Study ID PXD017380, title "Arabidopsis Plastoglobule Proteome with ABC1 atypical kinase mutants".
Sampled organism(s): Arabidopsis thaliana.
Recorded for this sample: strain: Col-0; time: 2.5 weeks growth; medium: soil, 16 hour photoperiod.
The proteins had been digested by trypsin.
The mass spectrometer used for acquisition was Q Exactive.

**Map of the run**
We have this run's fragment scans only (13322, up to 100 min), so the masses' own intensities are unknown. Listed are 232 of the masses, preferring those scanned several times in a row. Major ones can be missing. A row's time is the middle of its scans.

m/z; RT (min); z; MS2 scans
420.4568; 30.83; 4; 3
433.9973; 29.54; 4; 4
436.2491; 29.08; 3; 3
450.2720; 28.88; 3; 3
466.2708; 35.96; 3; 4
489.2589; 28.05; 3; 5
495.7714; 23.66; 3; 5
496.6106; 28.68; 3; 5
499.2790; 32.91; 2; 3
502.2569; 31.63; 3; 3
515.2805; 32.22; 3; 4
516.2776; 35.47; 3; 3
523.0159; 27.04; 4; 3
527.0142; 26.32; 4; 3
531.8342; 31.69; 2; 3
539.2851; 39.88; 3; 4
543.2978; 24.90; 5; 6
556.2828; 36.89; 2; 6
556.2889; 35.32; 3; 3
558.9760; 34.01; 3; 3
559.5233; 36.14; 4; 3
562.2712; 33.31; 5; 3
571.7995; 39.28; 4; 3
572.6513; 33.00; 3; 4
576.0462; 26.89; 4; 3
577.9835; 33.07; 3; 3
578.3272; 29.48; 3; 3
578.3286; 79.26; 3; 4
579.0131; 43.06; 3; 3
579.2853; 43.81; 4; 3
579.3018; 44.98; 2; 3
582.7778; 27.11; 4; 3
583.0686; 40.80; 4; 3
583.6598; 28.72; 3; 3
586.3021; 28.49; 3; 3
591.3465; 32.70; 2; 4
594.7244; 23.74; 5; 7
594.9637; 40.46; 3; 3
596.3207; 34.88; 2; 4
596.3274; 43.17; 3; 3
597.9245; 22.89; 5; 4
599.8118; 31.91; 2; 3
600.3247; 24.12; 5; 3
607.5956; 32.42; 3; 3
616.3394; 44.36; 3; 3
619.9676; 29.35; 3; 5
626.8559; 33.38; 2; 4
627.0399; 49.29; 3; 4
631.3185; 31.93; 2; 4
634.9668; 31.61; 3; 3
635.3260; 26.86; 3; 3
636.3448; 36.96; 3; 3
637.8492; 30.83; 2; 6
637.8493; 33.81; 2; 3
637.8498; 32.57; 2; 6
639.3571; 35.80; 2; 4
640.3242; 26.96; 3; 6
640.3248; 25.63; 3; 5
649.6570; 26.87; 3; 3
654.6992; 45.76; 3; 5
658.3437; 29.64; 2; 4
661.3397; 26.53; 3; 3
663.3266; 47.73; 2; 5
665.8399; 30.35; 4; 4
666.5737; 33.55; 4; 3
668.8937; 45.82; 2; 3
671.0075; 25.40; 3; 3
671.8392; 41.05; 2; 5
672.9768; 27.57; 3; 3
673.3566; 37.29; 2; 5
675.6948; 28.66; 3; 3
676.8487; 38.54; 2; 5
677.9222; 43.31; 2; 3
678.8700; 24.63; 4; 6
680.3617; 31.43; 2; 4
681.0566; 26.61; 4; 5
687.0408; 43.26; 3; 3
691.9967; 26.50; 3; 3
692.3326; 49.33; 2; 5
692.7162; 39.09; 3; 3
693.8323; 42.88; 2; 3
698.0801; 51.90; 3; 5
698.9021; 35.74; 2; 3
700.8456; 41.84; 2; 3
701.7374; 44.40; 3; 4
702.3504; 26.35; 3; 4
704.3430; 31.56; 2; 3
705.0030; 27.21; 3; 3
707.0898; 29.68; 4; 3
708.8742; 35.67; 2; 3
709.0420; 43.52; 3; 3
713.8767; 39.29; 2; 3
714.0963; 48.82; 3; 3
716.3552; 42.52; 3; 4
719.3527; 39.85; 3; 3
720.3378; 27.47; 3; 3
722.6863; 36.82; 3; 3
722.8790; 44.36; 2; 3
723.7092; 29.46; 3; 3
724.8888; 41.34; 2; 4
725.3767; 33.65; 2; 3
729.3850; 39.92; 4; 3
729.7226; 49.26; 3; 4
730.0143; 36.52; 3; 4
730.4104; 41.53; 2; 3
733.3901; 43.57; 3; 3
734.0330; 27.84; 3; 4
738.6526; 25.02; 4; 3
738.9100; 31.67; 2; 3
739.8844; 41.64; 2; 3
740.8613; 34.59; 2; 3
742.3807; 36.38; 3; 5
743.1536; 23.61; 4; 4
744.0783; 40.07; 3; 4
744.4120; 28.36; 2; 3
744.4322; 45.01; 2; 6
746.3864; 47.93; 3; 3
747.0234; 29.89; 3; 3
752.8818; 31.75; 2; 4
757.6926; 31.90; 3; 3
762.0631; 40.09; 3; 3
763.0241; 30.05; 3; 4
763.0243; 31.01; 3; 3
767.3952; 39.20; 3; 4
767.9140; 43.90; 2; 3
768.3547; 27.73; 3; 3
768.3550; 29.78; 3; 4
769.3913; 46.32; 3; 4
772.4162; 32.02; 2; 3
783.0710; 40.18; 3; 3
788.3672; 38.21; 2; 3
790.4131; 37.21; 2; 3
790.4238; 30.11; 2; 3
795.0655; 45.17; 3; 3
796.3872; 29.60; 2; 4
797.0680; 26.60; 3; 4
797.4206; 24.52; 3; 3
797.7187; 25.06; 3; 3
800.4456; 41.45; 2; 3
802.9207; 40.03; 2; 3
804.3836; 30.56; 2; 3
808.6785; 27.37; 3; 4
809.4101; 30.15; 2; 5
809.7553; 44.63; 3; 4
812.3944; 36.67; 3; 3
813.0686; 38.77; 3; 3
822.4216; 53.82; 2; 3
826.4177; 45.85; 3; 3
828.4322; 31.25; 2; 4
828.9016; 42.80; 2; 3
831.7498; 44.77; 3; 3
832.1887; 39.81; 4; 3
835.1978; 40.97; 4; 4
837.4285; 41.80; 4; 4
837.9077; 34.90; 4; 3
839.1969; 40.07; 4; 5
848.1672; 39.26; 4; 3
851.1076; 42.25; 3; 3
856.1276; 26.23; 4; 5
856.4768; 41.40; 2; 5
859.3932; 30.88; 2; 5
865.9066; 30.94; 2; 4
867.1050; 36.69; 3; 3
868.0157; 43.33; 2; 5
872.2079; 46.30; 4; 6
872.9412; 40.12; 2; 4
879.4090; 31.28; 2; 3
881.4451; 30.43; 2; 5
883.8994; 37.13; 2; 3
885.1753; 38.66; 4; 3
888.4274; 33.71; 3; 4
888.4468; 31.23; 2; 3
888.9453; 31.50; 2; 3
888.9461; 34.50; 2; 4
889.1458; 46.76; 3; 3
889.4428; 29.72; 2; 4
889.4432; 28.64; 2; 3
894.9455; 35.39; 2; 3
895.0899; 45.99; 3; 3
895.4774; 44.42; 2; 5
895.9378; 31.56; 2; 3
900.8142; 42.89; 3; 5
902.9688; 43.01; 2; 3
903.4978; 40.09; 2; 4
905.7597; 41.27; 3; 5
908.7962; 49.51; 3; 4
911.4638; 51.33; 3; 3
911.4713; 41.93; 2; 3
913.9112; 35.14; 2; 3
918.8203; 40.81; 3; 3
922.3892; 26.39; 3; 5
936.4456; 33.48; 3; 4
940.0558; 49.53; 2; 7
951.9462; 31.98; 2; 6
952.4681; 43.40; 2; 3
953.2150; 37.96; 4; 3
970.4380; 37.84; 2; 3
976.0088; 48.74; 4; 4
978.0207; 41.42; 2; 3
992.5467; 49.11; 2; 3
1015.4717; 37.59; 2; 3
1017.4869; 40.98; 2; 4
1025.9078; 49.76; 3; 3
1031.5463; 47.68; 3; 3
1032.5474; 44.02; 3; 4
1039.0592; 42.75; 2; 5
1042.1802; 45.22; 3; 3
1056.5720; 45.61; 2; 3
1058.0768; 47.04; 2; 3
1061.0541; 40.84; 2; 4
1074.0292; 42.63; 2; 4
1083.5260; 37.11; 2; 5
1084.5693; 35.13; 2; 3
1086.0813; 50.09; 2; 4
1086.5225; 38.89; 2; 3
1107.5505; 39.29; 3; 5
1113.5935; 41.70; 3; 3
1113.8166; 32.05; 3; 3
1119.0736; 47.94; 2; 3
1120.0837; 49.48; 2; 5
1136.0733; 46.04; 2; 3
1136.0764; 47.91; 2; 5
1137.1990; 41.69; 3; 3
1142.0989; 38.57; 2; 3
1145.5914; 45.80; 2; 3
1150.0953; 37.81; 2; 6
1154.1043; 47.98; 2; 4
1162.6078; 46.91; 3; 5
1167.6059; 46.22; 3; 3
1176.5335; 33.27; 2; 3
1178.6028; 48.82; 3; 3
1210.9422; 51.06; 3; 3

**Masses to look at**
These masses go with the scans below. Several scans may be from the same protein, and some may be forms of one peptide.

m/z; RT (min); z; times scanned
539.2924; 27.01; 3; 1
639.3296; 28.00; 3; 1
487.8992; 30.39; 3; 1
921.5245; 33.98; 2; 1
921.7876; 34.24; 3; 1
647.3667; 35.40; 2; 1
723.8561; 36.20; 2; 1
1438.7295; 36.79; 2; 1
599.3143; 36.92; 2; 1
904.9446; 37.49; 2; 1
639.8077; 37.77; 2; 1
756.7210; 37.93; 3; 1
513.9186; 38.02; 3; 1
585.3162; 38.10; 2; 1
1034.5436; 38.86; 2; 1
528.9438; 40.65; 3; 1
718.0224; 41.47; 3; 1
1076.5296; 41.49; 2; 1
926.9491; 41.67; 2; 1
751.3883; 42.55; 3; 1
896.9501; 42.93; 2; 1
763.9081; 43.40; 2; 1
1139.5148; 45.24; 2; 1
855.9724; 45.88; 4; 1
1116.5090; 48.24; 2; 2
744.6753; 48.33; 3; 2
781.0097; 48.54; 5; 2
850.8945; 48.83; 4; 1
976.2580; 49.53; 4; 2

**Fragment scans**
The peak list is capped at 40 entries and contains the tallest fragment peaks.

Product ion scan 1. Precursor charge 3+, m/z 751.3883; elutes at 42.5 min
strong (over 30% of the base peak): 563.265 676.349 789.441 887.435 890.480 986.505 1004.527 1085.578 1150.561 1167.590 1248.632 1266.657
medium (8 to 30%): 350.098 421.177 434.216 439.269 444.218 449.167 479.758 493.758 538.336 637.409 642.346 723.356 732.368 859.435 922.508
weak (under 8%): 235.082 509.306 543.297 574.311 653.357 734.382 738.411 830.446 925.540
Ions assigned: 434.216 (y4); 563.265 (y5 +E); 676.349 (y6 +L); 789.441 (y7 +L); 890.480 (y8 +T); 1004.527 (y9 +N); 1167.590 (y10 +Y); 1266.657 (y11 +V); 350.098 (b3 +SM(ox)D); 449.167 (b4 +V); 887.435 (b8); 444.218 (b8++); 986.505 (b9 +V); 493.758 (b9++); 1085.578 (b10 +V); 543.297 (b10++); 1248.632 (b11 +Y); 732.368 (b13++ +NT); 1150.561 (y10-NH3); 922.508 (b9-CH4SO); 723.356 (b13-H2O++); 421.177 (a4); 859.435 (a8); 439.269 (internal-VKPN)
Peptide matches:
1. SM(ox)DVKPNVVVYNTLLEAMGR (prob. 0.99)
From: Pentatricopeptide repeat-containing protein At5g46580, chloroplastic (At5g46580, Q9LS25)

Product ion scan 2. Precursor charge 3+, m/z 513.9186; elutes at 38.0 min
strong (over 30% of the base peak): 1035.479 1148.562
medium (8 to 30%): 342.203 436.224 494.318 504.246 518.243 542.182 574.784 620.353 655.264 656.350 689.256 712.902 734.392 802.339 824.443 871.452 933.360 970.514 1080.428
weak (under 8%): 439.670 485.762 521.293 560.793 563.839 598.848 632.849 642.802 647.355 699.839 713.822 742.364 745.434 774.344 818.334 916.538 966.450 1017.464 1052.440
Ions assigned: -
Peptide matches: no confident match

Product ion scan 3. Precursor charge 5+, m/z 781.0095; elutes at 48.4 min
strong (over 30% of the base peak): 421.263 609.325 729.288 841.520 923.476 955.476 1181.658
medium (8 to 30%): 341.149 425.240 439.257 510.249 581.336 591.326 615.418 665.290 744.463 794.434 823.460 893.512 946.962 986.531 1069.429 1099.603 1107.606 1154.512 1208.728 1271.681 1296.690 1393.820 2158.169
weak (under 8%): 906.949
Ions assigned: 615.418 (y5); 744.463 (y6 +E); 841.520 (y7 +P); 421.263 (y7++); 1181.658 (y10 +PEN); 591.326 (y10++); 1296.690 (y11 +D); 906.949 (y16++); 955.476 (y17++ +P); 794.434 (b8); 893.512 (b9 +V); 1107.606 (b11 +VD); 923.476 (y17-CH4SO++); 946.962 (y17-NH3++); 341.149 (internal-PEN); 425.240 (internal-PVEV); 439.257 (internal-PLLD); 609.325 (internal-PSPVEV)
Peptide matches:
1. GVQPLLDAVVDYLPSPVEVPPM(ox)NGTDPENPEITIIR (prob. 0.90)
From: Elongation factor G, chloroplastic (CPEFG, Q9SI75)

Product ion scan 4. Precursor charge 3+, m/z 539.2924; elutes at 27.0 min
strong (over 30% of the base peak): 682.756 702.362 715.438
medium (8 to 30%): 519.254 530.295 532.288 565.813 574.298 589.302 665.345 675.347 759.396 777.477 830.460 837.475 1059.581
Ions assigned: 715.438 (y6); 1059.581 (y9 +TQD); 530.295 (y9++); 565.813 (y10++ +A); 702.362 (y13++ +GSE); 665.345 (y12-NH3++)
Peptide matches:
1. VLGSEATQDPTKLEK (prob. 0.90)
From: Protein RDM16 (RDM16, Q9C7E7)

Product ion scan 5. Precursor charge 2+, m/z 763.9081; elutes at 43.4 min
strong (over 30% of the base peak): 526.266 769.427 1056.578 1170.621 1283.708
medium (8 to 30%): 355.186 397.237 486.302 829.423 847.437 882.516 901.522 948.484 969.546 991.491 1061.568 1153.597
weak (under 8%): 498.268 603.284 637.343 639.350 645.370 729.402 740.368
Ions assigned: 769.427 (y6); 882.516 (y7 +L); 969.546 (y8 +S); 1056.578 (y9 +S); 1170.621 (y10 +N); 1283.708 (y11 +L); 1153.597 (y10-NH3); 526.266 (internal-PWIE)
Peptide matches:
1. GWLNSSLPWIEPK (prob. 0.99)
From: Rhodanese-like domain-containing protein 4, chloroplastic (STR4, Q9M158)

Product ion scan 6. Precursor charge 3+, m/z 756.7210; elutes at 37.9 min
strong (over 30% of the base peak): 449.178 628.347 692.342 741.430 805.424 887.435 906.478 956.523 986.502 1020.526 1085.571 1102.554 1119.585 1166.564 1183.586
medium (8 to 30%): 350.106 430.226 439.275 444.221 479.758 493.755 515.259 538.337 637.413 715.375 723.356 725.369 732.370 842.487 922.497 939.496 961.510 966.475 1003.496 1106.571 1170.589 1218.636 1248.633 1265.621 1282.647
Relative to scan 1, this peptide measures about 16.00 Da heavier. Recurring here: scan 1's b4, b8, b8++, b9, b9++, b10, b11 and b13++. Shifted by that mass: that scan's y6 to 692.342, y7 to 805.424, y8 to 906.478, y9 to 1020.526, y10 to 1183.586.
Ions assigned: 692.342 (y6); 805.424 (y7 +L); 906.478 (y8 +T); 1020.526 (y9 +N); 1183.586 (y10 +Y); 1282.647 (y11 +V); 350.106 (b3 +SM(ox)D); 449.178 (b4 +V); 887.435 (b8); 444.221 (b8++); 986.502 (b9 +V); 493.755 (b9++); 1085.571 (b10 +V); 1248.633 (b11 +Y); 732.370 (b13++ +NT); 515.259 (y5-CH4SO); 628.347 (y6-CH4SO); 741.430 (y7-CH4SO); 956.523 (y9-CH4SO); 1003.496 (y9-NH3); 1119.585 (y10-CH4SO); 1166.564 (y10-NH3); 1265.621 (y11-NH3); 723.356 (b13-H2O++)
Peptide matches:
1. SM(ox)DVKPNVVVYNTLLEAM(ox)GR (prob. 0.90)
From: Pentatricopeptide repeat-containing protein At5g46580, chloroplastic (At5g46580, Q9LS25)

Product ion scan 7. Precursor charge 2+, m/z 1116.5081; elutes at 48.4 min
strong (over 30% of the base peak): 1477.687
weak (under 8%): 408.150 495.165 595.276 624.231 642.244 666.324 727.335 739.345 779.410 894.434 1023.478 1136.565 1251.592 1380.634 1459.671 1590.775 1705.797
Ions assigned: 666.324 (y5); 779.410 (y6 +L); 894.434 (y7 +D); 1023.478 (y8 +E); 1136.565 (y9 +L); 1251.592 (y10 +D); 1380.634 (y11 +E); 1477.687 (y12 +P); 739.345 (y12++); 1590.775 (y13 +I); 1705.797 (y14 +D); 642.244 (b5); 1459.671 (y12-H2O); 624.231 (b5-H2O)
Peptide matches:
1. FSYEDIPEDLEDLAQEYR (prob. 0.99)
From: Elongation factor G, chloroplastic (CPEFG, Q9SI75)

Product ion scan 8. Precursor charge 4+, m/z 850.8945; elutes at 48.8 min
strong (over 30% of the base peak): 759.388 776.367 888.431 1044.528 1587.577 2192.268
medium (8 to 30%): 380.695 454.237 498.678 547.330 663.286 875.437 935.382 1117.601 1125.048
Ions assigned: 759.388 (y7); 888.431 (y8 +E); 1044.528 (y10 +GV); 663.286 (b6); 776.367 (b7 +I); 875.437 (b8 +V)
Peptide matches:
1. AAMM(ox)ELIVDLDDEVM(ox)ENYLEGVEPDEATVK (prob. 0.30)
2. AAM(ox)MELIVDLDDEVM(ox)ENYLEGVEPDEATVK (prob. 0.25)
From: Elongation factor G, chloroplastic (CPEFG, Q9SI75), if the peptide is right

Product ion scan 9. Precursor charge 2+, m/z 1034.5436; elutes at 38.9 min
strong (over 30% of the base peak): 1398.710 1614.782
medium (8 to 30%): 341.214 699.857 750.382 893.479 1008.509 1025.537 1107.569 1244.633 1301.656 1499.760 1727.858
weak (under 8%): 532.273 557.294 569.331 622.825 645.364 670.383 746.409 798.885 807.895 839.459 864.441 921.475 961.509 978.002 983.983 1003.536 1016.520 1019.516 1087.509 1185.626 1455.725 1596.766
Ions assigned: 532.273 (y4); 645.364 (y5 +L); 746.409 (y6 +T); 893.479 (y7 +F); 1008.509 (y8 +D); 1107.569 (y9 +V); 1244.633 (y10 +H); 622.825 (y10++); 1301.656 (y11 +G); 1398.710 (y12 +P); 699.857 (y12++); 1499.760 (y13 +T); 750.382 (y13++); 1614.782 (y14 +D); 807.895 (y14++); 1727.858 (y15 +I); 864.441 (y15++); 978.002 (y17++ +NI); 341.214 (b3 +INI); 569.331 (b5 +ID); 670.383 (b6 +T); 961.509 (b9 +PGH); 1596.766 (y14-H2O); 798.885 (y14-H2O++); 1025.537 (p-H2O++)
Peptide matches:
1. INIIDTPGHVDFTLEVER (prob. 0.99)
From: Elongation factor G, chloroplastic (CPEFG, Q9SI75)

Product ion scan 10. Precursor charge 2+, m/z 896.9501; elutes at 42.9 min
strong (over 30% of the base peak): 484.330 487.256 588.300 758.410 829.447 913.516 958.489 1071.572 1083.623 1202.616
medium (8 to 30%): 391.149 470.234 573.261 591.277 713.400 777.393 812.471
Ions assigned: 487.256 (y4); 588.300 (y5 +T); 758.410 (y7 +GL); 829.447 (y8 +A); 958.489 (y9 +E); 1071.572 (y10 +L); 1202.616 (y11 +M); 591.277 (b5)
Peptide matches:
1. SLFNEMLEAGLTPNEK (prob. 0.90)
From: Pentatricopeptide repeat-containing protein At5g46580, chloroplastic (At5g46580, Q9LS25)

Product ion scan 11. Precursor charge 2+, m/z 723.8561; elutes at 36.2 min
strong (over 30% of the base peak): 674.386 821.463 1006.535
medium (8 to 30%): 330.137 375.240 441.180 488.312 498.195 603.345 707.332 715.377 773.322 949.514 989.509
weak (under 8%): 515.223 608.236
Ions assigned: 375.240 (y3 +TVR); 488.312 (y4 +I); 603.345 (y5 +D); 674.386 (y6 +A); 821.463 (y7 +F); 949.514 (y8 +Q); 1006.535 (y9 +G); 441.180 (b5); 498.195 (b6 +G); 773.322 (b8 +QF); 989.509 (y9-NH3); 608.236 (b7-H2O)
Peptide matches:
1. (pyro)-QSGGQGQFADITVR (prob. 0.99)
From: Elongation factor G, chloroplastic (CPEFG, Q9SI75)

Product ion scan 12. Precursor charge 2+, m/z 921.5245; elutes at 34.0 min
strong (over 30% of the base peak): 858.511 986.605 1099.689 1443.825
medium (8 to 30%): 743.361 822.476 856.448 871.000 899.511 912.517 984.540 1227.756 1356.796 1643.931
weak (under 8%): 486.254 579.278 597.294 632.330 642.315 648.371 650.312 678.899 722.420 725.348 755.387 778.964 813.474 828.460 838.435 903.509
Ions assigned: 648.371 (y6); 858.511 (y8 +PL); 986.605 (y9 +K); 1099.689 (y10 +L); 1227.756 (y11 +Q); 1356.796 (y12 +E); 678.899 (y12++); 1443.825 (y13 +S); 722.420 (y13++); 778.964 (y14++ +L); 1643.931 (y15 +S); 822.476 (y15++); 871.000 (y16++ +P); 486.254 (b5); 743.361 (b7 +EQ); 856.448 (b8 +L); 984.540 (b9 +K); 813.474 (y15-H2O++); 597.294 (b6-H2O); 725.348 (b7-H2O); 838.435 (b8-H2O); 912.517 (p-H2O++); 642.315 (internal-PSLSEQ)
Peptide matches:
1. TPSLSEQLKPLSATTLR (prob. 0.99)
From: Pentatricopeptide repeat-containing protein At5g46580, chloroplastic (At5g46580, Q9LS25)

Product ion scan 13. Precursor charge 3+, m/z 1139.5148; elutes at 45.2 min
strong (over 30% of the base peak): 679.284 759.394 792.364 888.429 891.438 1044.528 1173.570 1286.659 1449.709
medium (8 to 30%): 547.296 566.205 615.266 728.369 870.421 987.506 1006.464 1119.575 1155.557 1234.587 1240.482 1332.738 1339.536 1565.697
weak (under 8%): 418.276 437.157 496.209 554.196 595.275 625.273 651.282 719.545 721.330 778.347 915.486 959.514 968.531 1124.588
Ions assigned: 759.394 (y7); 888.429 (y8 +E); 987.506 (y9 +V); 1044.528 (y10 +G); 1173.570 (y11 +E); 1286.659 (y12 +L); 1449.709 (y13 +Y); 437.157 (b4); 566.205 (b5 +E); 679.284 (b6 +L); 792.364 (b7 +I); 891.438 (b8 +V); 1006.464 (b9 +D); 1234.587 (b11 +LD); 870.421 (y8-H2O); 1155.557 (y11-H2O); 554.196 (internal-M(ox)ENY)
Peptide matches:
1. AAMM(diox)ELIVDLDDEVM(ox)ENYLEGVEPDEATVK (prob. 0.20)
2. AAM(diox)MELIVDLDDEVM(ox)ENYLEGVEPDEATVK (prob. 0.20)
From: Elongation factor G, chloroplastic (CPEFG, Q9SI75), if the peptide is right

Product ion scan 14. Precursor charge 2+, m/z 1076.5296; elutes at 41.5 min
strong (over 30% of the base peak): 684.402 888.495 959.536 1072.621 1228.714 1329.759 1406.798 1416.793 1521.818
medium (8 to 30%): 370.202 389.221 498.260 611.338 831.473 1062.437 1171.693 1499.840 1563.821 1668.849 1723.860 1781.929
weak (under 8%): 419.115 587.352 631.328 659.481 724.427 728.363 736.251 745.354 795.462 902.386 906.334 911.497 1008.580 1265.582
Ions assigned: 389.221 (y3 +DVR); 587.352 (y5 +VV); 684.402 (y6 +P); 831.473 (y7 +F); 888.495 (y8 +G); 959.536 (y9 +A); 1072.621 (y10 +L); 1171.693 (y11 +V); 1228.714 (y12 +G); 1329.759 (y13 +T); 1416.793 (y14 +S); 1563.821 (y15 +M(ox)); 1723.860 (y16 +C(cam)); 736.251 (b6); 906.334 (b8-H2O); 1062.437 (b10-H2O)
Peptide matches:
1. GLEEC(cam)M(ox)STGVLAGFPVVDVR (prob. 0.99)
From: Elongation factor G, chloroplastic (CPEFG, Q9SI75)
Likely also present: GAQLLM(ox)DPSTLNVAIISTYK, 2+, precursor 1076.08. Ions: 498.260 (y4); 724.427 (y6); 745.354 (b7); 795.462 (y7); 1008.580 (y9); 1406.798 (y13); 1521.818 (y14); 1668.849 (y15)

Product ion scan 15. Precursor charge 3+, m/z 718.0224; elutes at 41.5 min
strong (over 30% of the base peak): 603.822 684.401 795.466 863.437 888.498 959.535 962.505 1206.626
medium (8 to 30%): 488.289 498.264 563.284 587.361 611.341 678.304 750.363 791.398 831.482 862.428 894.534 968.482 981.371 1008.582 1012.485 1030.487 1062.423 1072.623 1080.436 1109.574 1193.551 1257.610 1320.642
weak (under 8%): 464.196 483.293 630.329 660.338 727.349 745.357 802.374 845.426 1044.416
The same neutral mass as scan 14, at another charge and at about the same time. The peaks in common include scan 14's y5, y6, y7, y8, y9 and y10.
Ions assigned: 488.289 (y4); 587.361 (y5 +V); 684.401 (y6 +P); 831.482 (y7 +F); 888.498 (y8 +G); 959.535 (y9 +A); 1072.623 (y10 +L); 862.428 (y16++); 981.371 (b9); 1080.436 (b10 +V); 1062.423 (b10-H2O)
Peptide matches:
1. GLEEC(cam)M(ox)STGVLAGFPVVDVR (prob. 0.90)
From: Elongation factor G, chloroplastic (CPEFG, Q9SI75)

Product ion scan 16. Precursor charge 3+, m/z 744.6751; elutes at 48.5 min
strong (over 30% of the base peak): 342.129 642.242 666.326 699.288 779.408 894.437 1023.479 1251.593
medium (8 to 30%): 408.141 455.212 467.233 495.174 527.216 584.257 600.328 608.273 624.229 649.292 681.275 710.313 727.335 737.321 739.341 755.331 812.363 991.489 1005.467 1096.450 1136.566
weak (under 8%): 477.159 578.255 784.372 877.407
Same neutral mass as scan 7, in a different charge state and at about the same time. The peaks in common include scan 7's b5, y5, y6, y7, y8, y9, y10 and y12++.
Ions assigned: 467.233 (y3 +EYR); 666.326 (y5 +AQ); 779.408 (y6 +L); 894.437 (y7 +D); 1023.479 (y8 +E); 1136.566 (y9 +L); 1251.593 (y10 +D); 739.341 (y12++ +PE); 527.216 (b4); 642.242 (b5 +D); 755.331 (b6 +I); 1096.450 (b9 +PED); 578.255 (y4-NH3); 649.292 (y5-NH3); 877.407 (y7-NH3); 1005.467 (y8-H2O); 624.229 (b5-H2O); 737.321 (b6-H2O); 727.335 (a6); 342.129 (internal-PED); 408.141 (internal-YED); 495.174 (internal-SYED); 584.257 (internal-PEDLE); 699.288 (internal-PEDLED)
Peptide matches:
1. FSYEDIPEDLEDLAQEYR (prob. 0.99)
From: Elongation factor G, chloroplastic (CPEFG, Q9SI75)

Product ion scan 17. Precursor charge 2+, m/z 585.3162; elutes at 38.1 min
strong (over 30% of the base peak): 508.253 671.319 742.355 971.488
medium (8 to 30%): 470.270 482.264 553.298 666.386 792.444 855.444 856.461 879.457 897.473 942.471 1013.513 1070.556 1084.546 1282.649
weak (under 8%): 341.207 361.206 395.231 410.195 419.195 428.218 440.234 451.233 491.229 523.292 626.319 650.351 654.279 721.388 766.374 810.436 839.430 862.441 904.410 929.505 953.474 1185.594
Ions assigned: 395.231 (y3 +TFK); 482.264 (y4 +S); 553.298 (y5 +A); 666.386 (y6 +L); 856.461 (y7 +W(kyn)); 971.488 (y8 +D); 1070.556 (y9 +V); 839.430 (y7-NH3); 953.474 (y8-H2O); 419.195 (internal-DW(kyn)L)
Peptide matches:
1. VVDW(kyn)LASTFK (prob. 0.90)
From: Heat shock 70 kDa protein 7, chloroplastic (HSP70-7, Q9LTX9)

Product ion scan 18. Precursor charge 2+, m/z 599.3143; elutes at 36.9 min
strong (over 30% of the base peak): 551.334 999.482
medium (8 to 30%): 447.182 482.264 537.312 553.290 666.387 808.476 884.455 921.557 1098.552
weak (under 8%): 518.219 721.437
Relative to scan 17, this peptide measures about 28.00 Da heavier. Shared peaks include that scan's y4 and y6. Moved by the same mass: scan 17's y7 to 884.455, y8 to 999.482, y9 to 1098.552.
Ions assigned: 482.264 (y4); 666.387 (y6 +LA); 884.455 (y7 +W(diox)); 999.482 (y8 +D); 1098.552 (y9 +V)
Peptide matches:
1. VVDW(diox)LASTFK (prob. 0.90)
From: Heat shock 70 kDa protein 7, chloroplastic (HSP70-7, Q9LTX9)

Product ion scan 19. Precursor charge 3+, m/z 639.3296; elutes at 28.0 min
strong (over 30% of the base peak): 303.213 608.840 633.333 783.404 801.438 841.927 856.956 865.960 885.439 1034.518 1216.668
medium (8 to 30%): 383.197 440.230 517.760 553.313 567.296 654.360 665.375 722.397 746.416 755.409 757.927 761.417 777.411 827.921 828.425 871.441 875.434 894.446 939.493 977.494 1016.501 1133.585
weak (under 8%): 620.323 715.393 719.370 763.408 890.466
Ions assigned: 761.417 (y6); 890.466 (y7 +E); 977.494 (y8 +S); 1034.518 (y9 +G); 517.760 (y9++); 1133.585 (y10 +V); 567.296 (y10++); 440.230 (b4); 553.313 (b5 +I); 654.360 (b6 +T); 783.404 (b7 +E); 939.493 (b9 +VG); 777.411 (b14++); 841.927 (b15++ +E); 885.439 (b16++ +S); 1016.501 (y9-H2O); 871.441 (y16-H2O++); 383.197 (b7-H2O++); 755.409 (a7); 633.333 (p-H2O+++)
Peptide matches:
1. RPGEITEVGSEIREESK (prob. 0.99)
From: Peptidyl-prolyl cis-trans isomerase PASTICCINO1 (PAS1, Q7DMA9)

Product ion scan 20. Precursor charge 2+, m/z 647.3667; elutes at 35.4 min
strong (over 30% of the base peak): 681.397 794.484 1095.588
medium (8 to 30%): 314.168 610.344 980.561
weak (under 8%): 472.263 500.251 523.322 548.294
Ions assigned: 523.322 (y4); 610.344 (y5 +S); 681.397 (y6 +A); 794.484 (y7 +L); 980.561 (y8 +W); 1095.588 (y9 +D); 548.294 (y9++); 314.168 (b3 +VVD); 500.251 (b4 +W)
Peptide matches:
1. VVDWLASTFKK (prob. 0.99)
From: Heat shock 70 kDa protein 7, chloroplastic (HSP70-7, Q9LTX9)

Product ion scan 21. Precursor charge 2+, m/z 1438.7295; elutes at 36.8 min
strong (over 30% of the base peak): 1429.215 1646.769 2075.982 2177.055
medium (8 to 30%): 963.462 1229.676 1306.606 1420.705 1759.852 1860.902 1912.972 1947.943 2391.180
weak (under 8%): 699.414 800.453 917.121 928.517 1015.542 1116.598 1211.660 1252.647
Ions assigned: 963.462 (y8); 1306.606 (y11 +EVD); 1646.769 (y14 +PKD); 1759.852 (y15 +L); 1860.902 (y16 +T); 1947.943 (y17 +S); 2075.982 (y19 +GA); 2177.055 (y20 +T); 2391.180 (y22 +TI); 1252.647 (y23++ +I); 699.414 (b6); 800.453 (b7 +T); 928.517 (b9 +GA); 1015.542 (b10 +S); 1116.598 (b11 +T); 1229.676 (b12 +L); 1912.972 (b18); 1211.660 (b12-H2O); 1429.215 (p-H2O++)
Peptide matches:
1. KQDITITGASTLPKDEVDTMVQEAER with an M+1 precursor (prob. 0.90)
From: Heat shock 70 kDa protein 7, chloroplastic (HSP70-7, Q9LTX9)

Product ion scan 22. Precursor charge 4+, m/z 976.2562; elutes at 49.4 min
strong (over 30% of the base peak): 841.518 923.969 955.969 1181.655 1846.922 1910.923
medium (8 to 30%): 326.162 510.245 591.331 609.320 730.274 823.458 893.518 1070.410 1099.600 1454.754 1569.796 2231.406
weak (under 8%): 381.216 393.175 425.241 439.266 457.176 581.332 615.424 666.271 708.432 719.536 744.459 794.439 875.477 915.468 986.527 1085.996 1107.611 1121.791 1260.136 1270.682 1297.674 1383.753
Relative to scan 3, this peptide measures about 0.98 Da heavier. Recurring here: scan 3's b8, b9, b11, y5, y6, y7, y10 and y10++. Shifted by that mass, divided by the ion's charge: scan 3's y17++ to 955.969.
Ions assigned: 615.424 (y5); 744.459 (y6 +E); 841.518 (y7 +P); 1181.655 (y10 +PEN); 591.331 (y10++); 1454.754 (y13 +GTD); 1569.796 (y14 +N(deam)); 1910.923 (y17 +PPM(ox)); 955.969 (y17++); 1260.136 (y23++); 794.439 (b8); 893.518 (b9 +V); 1107.611 (b11 +VD); 1270.682 (b12 +Y); 1383.753 (b13 +L); 1846.922 (y17-CH4SO); 923.969 (y17-CH4SO++); 381.216 (internal-PSPV); 425.241 (internal-PVEV); 457.176 (internal-PPM(ox)N(deam))
Peptide matches:
1. GVQPLLDAVVDYLPSPVEVPPM(ox)N(deam)GTDPENPEITIIR (prob. 0.65)
2. GVQPLLDAVVDYLPSPVEVP(ox)PMN(deam)GTDPENPEITIIR (prob. 0.10)
3. GVQPLLDAVVDYLPSPVEVPP(ox)MN(deam)GTDPENPEITIIR (prob. 0.10)
From: Elongation factor G, chloroplastic (CPEFG, Q9SI75)

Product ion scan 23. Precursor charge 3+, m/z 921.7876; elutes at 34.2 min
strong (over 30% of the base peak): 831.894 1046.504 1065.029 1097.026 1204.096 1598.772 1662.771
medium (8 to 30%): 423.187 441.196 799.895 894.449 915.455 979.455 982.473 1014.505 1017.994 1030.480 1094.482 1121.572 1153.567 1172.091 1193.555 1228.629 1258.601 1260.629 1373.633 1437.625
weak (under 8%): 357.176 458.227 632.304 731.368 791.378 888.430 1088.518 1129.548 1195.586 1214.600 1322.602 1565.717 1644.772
Ions assigned: 632.304 (y5); 731.368 (y6 +V); 979.455 (y8 +TM(ox)); 1094.482 (y9 +D); 1193.555 (y10 +V); 1322.602 (y11 +E); 1437.625 (y12 +D); 1565.717 (y13 +K); 1662.771 (y14 +P); 831.894 (y14++); 888.430 (y15++ +L); 982.473 (y17++ +ST); 1017.994 (y18++ +A); 1046.504 (y19++ +G); 1097.026 (y20++ +T); 1153.567 (y21++ +I); 1204.096 (y22++ +T); 1260.629 (y23++ +I); 357.176 (b3 +QDI); 458.227 (b4 +T); 915.455 (y8-CH4SO); 1030.480 (y9-CH4SO); 1129.548 (y10-CH4SO); 1258.601 (y11-CH4SO); 1373.633 (y12-CH4SO); 1598.772 (y14-CH4SO); 1644.772 (y14-H2O); 799.895 (y14-CH4SO++); 1014.505 (y19-CH4SO++); 1065.029 (y20-CH4SO++); 1088.518 (y20-NH3++); 1121.572 (y21-CH4SO++); 1172.091 (y22-CH4SO++); 1195.586 (y22-NH3++); 1228.629 (y23-CH4SO++); 441.196 (b4-NH3)
Peptide matches:
1. QDITITGASTLPKDEVDTM(ox)VQEAER (prob. 0.99)
From: Heat shock 70 kDa protein 7, chloroplastic (HSP70-7, Q9LTX9)

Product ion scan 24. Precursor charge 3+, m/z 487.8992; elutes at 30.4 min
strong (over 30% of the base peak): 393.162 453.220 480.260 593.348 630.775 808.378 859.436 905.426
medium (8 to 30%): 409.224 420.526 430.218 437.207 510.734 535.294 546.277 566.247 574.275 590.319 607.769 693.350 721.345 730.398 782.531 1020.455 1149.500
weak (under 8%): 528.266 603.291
Ions assigned: 409.224 (y3 +FSR); 546.277 (y4 +H); 693.350 (y5 +F); 808.378 (y6 +S(fo)); 905.426 (y7 +P); 453.220 (y7++); 1020.455 (y8 +D); 510.734 (y8++); 1149.500 (y9 +E); 528.266 (y4-H2O); 566.247 (y9-H2O++); 630.775 (y10-NH3++)
Peptide matches:
1. LAQEDPS(fo)FHFSR (prob. 0.50)
2. LAQEDPSFHFS(fo)R (prob. 0.35)
From: Elongation factor G, chloroplastic (CPEFG, Q9SI75)

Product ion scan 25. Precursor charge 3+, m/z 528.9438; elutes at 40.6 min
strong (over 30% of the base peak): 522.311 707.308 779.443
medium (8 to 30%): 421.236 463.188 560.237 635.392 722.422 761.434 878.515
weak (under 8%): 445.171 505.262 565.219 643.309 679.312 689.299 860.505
Ions assigned: 522.311 (y4); 635.392 (y5 +L); 722.422 (y6 +S); 779.443 (y7 +G); 878.515 (y8 +V); 463.188 (b4); 560.237 (b5 +P); 707.308 (b6 +F); 761.434 (y7-H2O); 860.505 (y8-H2O); 445.171 (b4-H2O); 643.309 (b6-CH4SO); 689.299 (b6-H2O); 679.312 (a6)
Peptide matches:
1. IM(ox)SDPFVGSLTFVR (prob. 0.99)
From: Elongation factor G, chloroplastic (CPEFG, Q9SI75)

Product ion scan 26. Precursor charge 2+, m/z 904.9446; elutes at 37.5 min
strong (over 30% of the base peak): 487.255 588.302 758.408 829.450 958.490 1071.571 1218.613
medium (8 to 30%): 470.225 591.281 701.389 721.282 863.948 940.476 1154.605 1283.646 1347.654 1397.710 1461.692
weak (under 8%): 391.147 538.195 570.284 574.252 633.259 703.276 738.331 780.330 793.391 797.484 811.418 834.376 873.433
Relative to scan 10, the neutral mass is about 15.99 Da heavier. Recurring here: that scan's b5, y4, y5, y7, y8, y9 and y10. Shifted by that mass: that scan's y11 to 1218.613.
Ions assigned: 487.255 (y4); 588.302 (y5 +T); 701.389 (y6 +L); 758.408 (y7 +G); 829.450 (y8 +A); 958.490 (y9 +E); 1071.571 (y10 +L); 1218.613 (y11 +M(ox)); 1347.654 (y12 +E); 1461.692 (y13 +N); 591.281 (b5); 470.225 (y4-NH3); 940.476 (y9-H2O); 1154.605 (y11-CH4SO); 574.252 (b5-NH3); 834.376 (b7-NH3)
Peptide matches:
1. SLFNEM(ox)LEAGLTPNEK (prob. 0.99)
From: Pentatricopeptide repeat-containing protein At5g46580, chloroplastic (At5g46580, Q9LS25)

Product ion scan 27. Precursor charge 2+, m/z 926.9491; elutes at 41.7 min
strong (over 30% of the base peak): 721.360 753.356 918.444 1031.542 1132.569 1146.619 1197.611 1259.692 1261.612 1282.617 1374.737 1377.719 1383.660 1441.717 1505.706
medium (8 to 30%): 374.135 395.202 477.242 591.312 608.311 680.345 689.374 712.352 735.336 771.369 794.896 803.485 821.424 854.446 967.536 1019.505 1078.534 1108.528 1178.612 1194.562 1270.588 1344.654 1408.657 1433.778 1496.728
Ions assigned: 395.202 (y3 +TM(ox)K); 608.311 (y5 +NV); 771.369 (y6 +Y); 918.444 (y7 +F); 1031.542 (y8 +I); 1132.569 (y9 +T); 1261.612 (y10 +E); 1408.657 (y11 +M(ox)); 1505.706 (y12 +P); 753.356 (y12++); 477.242 (y4-NH3); 854.446 (y7-CH4SO); 967.536 (y8-CH4SO); 1344.654 (y11-CH4SO); 1441.717 (y12-CH4SO); 721.360 (y12-CH4SO++)
Peptide matches:
1. SLFPM(ox)ETIFYNVTM(ox)K (prob. 0.99)
From: Pentatricopeptide repeat-containing protein At5g46580, chloroplastic (At5g46580, Q9LS25)

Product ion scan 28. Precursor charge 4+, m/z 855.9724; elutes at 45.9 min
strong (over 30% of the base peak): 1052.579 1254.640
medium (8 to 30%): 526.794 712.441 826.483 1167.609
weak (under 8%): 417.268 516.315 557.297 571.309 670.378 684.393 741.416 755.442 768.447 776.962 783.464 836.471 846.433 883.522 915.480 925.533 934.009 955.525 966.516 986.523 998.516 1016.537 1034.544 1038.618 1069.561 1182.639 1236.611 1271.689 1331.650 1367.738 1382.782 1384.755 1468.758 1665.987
Ions assigned: 516.315 (y4); 712.441 (y6 +PV); 826.483 (y7 +N); 955.525 (y8 +E); 1052.579 (y9 +P); 526.794 (y9++); 1167.609 (y10 +D); 1254.640 (y11 +S); 1367.738 (y12 +L); 1468.758 (y13 +T); 557.297 (b6); 670.378 (b7 +I); 783.464 (b8 +I); 1038.618 (b11 +ALA); 776.962 (b16++); 1665.987 (b17 +I); 768.447 (b16-NH3++)
Peptide matches:
1. VALTGDIIALAGLKDTITGETLSDPENPVVLER (prob. 0.90)
From: Elongation factor G, chloroplastic (CPEFG, Q9SI75)

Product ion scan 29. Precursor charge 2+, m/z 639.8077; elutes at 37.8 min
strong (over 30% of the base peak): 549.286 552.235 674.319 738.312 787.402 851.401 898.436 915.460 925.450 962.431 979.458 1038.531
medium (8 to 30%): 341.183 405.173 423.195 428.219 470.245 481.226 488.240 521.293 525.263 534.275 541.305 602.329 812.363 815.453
Ions assigned: 423.195 (y3 +EM(ox)K); 552.235 (y4 +E); 738.312 (y5 +W); 851.401 (y6 +L); 979.458 (y7 +Q); 428.219 (b4); 541.305 (b5 +L); 405.173 (y3-H2O); 488.240 (y4-CH4SO); 674.319 (y5-CH4SO); 787.402 (y6-CH4SO); 915.460 (y7-CH4SO); 962.431 (y7-NH3); 481.226 (y7-H2O++)
Peptide matches:
1. DALQLWEEM(ox)K (prob. 0.99)
From: Pentatricopeptide repeat-containing protein At5g46580, chloroplastic (At5g46580, Q9LS25)

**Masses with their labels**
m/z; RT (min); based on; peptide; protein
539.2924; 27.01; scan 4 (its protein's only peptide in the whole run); VLGSEATQDPTKLEK; RDM16 (rests on one peptide)
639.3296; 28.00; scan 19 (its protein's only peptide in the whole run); RPGEITEVGSEIREESK; PAS1 (rests on one peptide)
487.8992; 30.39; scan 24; LAQEDPS(fo)FHFSR (site uncertain); CPEFG
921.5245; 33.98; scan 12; TPSLSEQLKPLSATTLR; At5g46580
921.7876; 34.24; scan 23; QDITITGASTLPKDEVDTM(ox)VQEAER; HSP70-7
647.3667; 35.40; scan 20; VVDWLASTFKK; HSP70-7
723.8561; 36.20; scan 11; (pyro)-QSGGQGQFADITVR; CPEFG
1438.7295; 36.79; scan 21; KQDITITGASTLPKDEVDTMVQEAER with an M+1 precursor; HSP70-7
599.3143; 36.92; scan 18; VVDW(diox)LASTFK; HSP70-7
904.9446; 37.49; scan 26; SLFNEM(ox)LEAGLTPNEK; At5g46580
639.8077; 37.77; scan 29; DALQLWEEM(ox)K; At5g46580
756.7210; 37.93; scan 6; SM(ox)DVKPNVVVYNTLLEAM(ox)GR; At5g46580
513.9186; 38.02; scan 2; unassigned; -
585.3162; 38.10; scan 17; VVDW(kyn)LASTFK; HSP70-7
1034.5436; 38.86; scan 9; INIIDTPGHVDFTLEVER; CPEFG
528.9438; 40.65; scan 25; IM(ox)SDPFVGSLTFVR; CPEFG
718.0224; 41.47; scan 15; GLEEC(cam)M(ox)STGVLAGFPVVDVR; CPEFG
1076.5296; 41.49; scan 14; GLEEC(cam)M(ox)STGVLAGFPVVDVR; CPEFG
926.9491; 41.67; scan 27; SLFPM(ox)ETIFYNVTM(ox)K; At5g46580
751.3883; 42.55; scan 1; SM(ox)DVKPNVVVYNTLLEAMGR; At5g46580
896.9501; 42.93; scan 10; SLFNEMLEAGLTPNEK; At5g46580
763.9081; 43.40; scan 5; GWLNSSLPWIEPK; STR4
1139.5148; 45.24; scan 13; AAMM(diox)ELIVDLDDEVM(ox)ENYLEGVEPDEATVK (only a guess); CPEFG, if the peptide is right
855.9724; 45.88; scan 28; VALTGDIIALAGLKDTITGETLSDPENPVVLER; CPEFG
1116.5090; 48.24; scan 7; FSYEDIPEDLEDLAQEYR; CPEFG
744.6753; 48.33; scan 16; FSYEDIPEDLEDLAQEYR; CPEFG
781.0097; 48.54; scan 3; GVQPLLDAVVDYLPSPVEVPPM(ox)NGTDPENPEITIIR; CPEFG
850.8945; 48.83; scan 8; AAMM(ox)ELIVDLDDEVM(ox)ENYLEGVEPDEATVK (only a guess); CPEFG, if the peptide is right
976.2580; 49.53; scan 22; GVQPLLDAVVDYLPSPVEVPPM(ox)N(deam)GTDPENPEITIIR (site uncertain); CPEFG

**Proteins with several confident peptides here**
- Scans 1, 6, 10, 12, 26, 27 and 29: 5 peptides of Pentatricopeptide repeat-containing protein At5g46580, chloroplastic (At5g46580, Q9LS25). These scans cover residues 62-78, 180-194, 319-338, 347-362 and 379-388 of its 711 residues.
- Scans 3, 7, 9, 11, 14, 15, 16, 22, 24, 25 and 28: 8 peptides of Elongation factor G, chloroplastic (CPEFG, Q9SI75). These scans cover residues 163-180, 281-298, 353-388, 403-416, 455-487, 517-528, 586-599 and 631-650 of its 783 residues. Scans 8 and 13 may belong here too.
- Scans 17, 18, 20, 21 and 23: 4 peptides of Heat shock 70 kDa protein 7, chloroplastic (HSP70-7, Q9LTX9). These scans cover residues 307-317 and 567-592 of its 718 residues.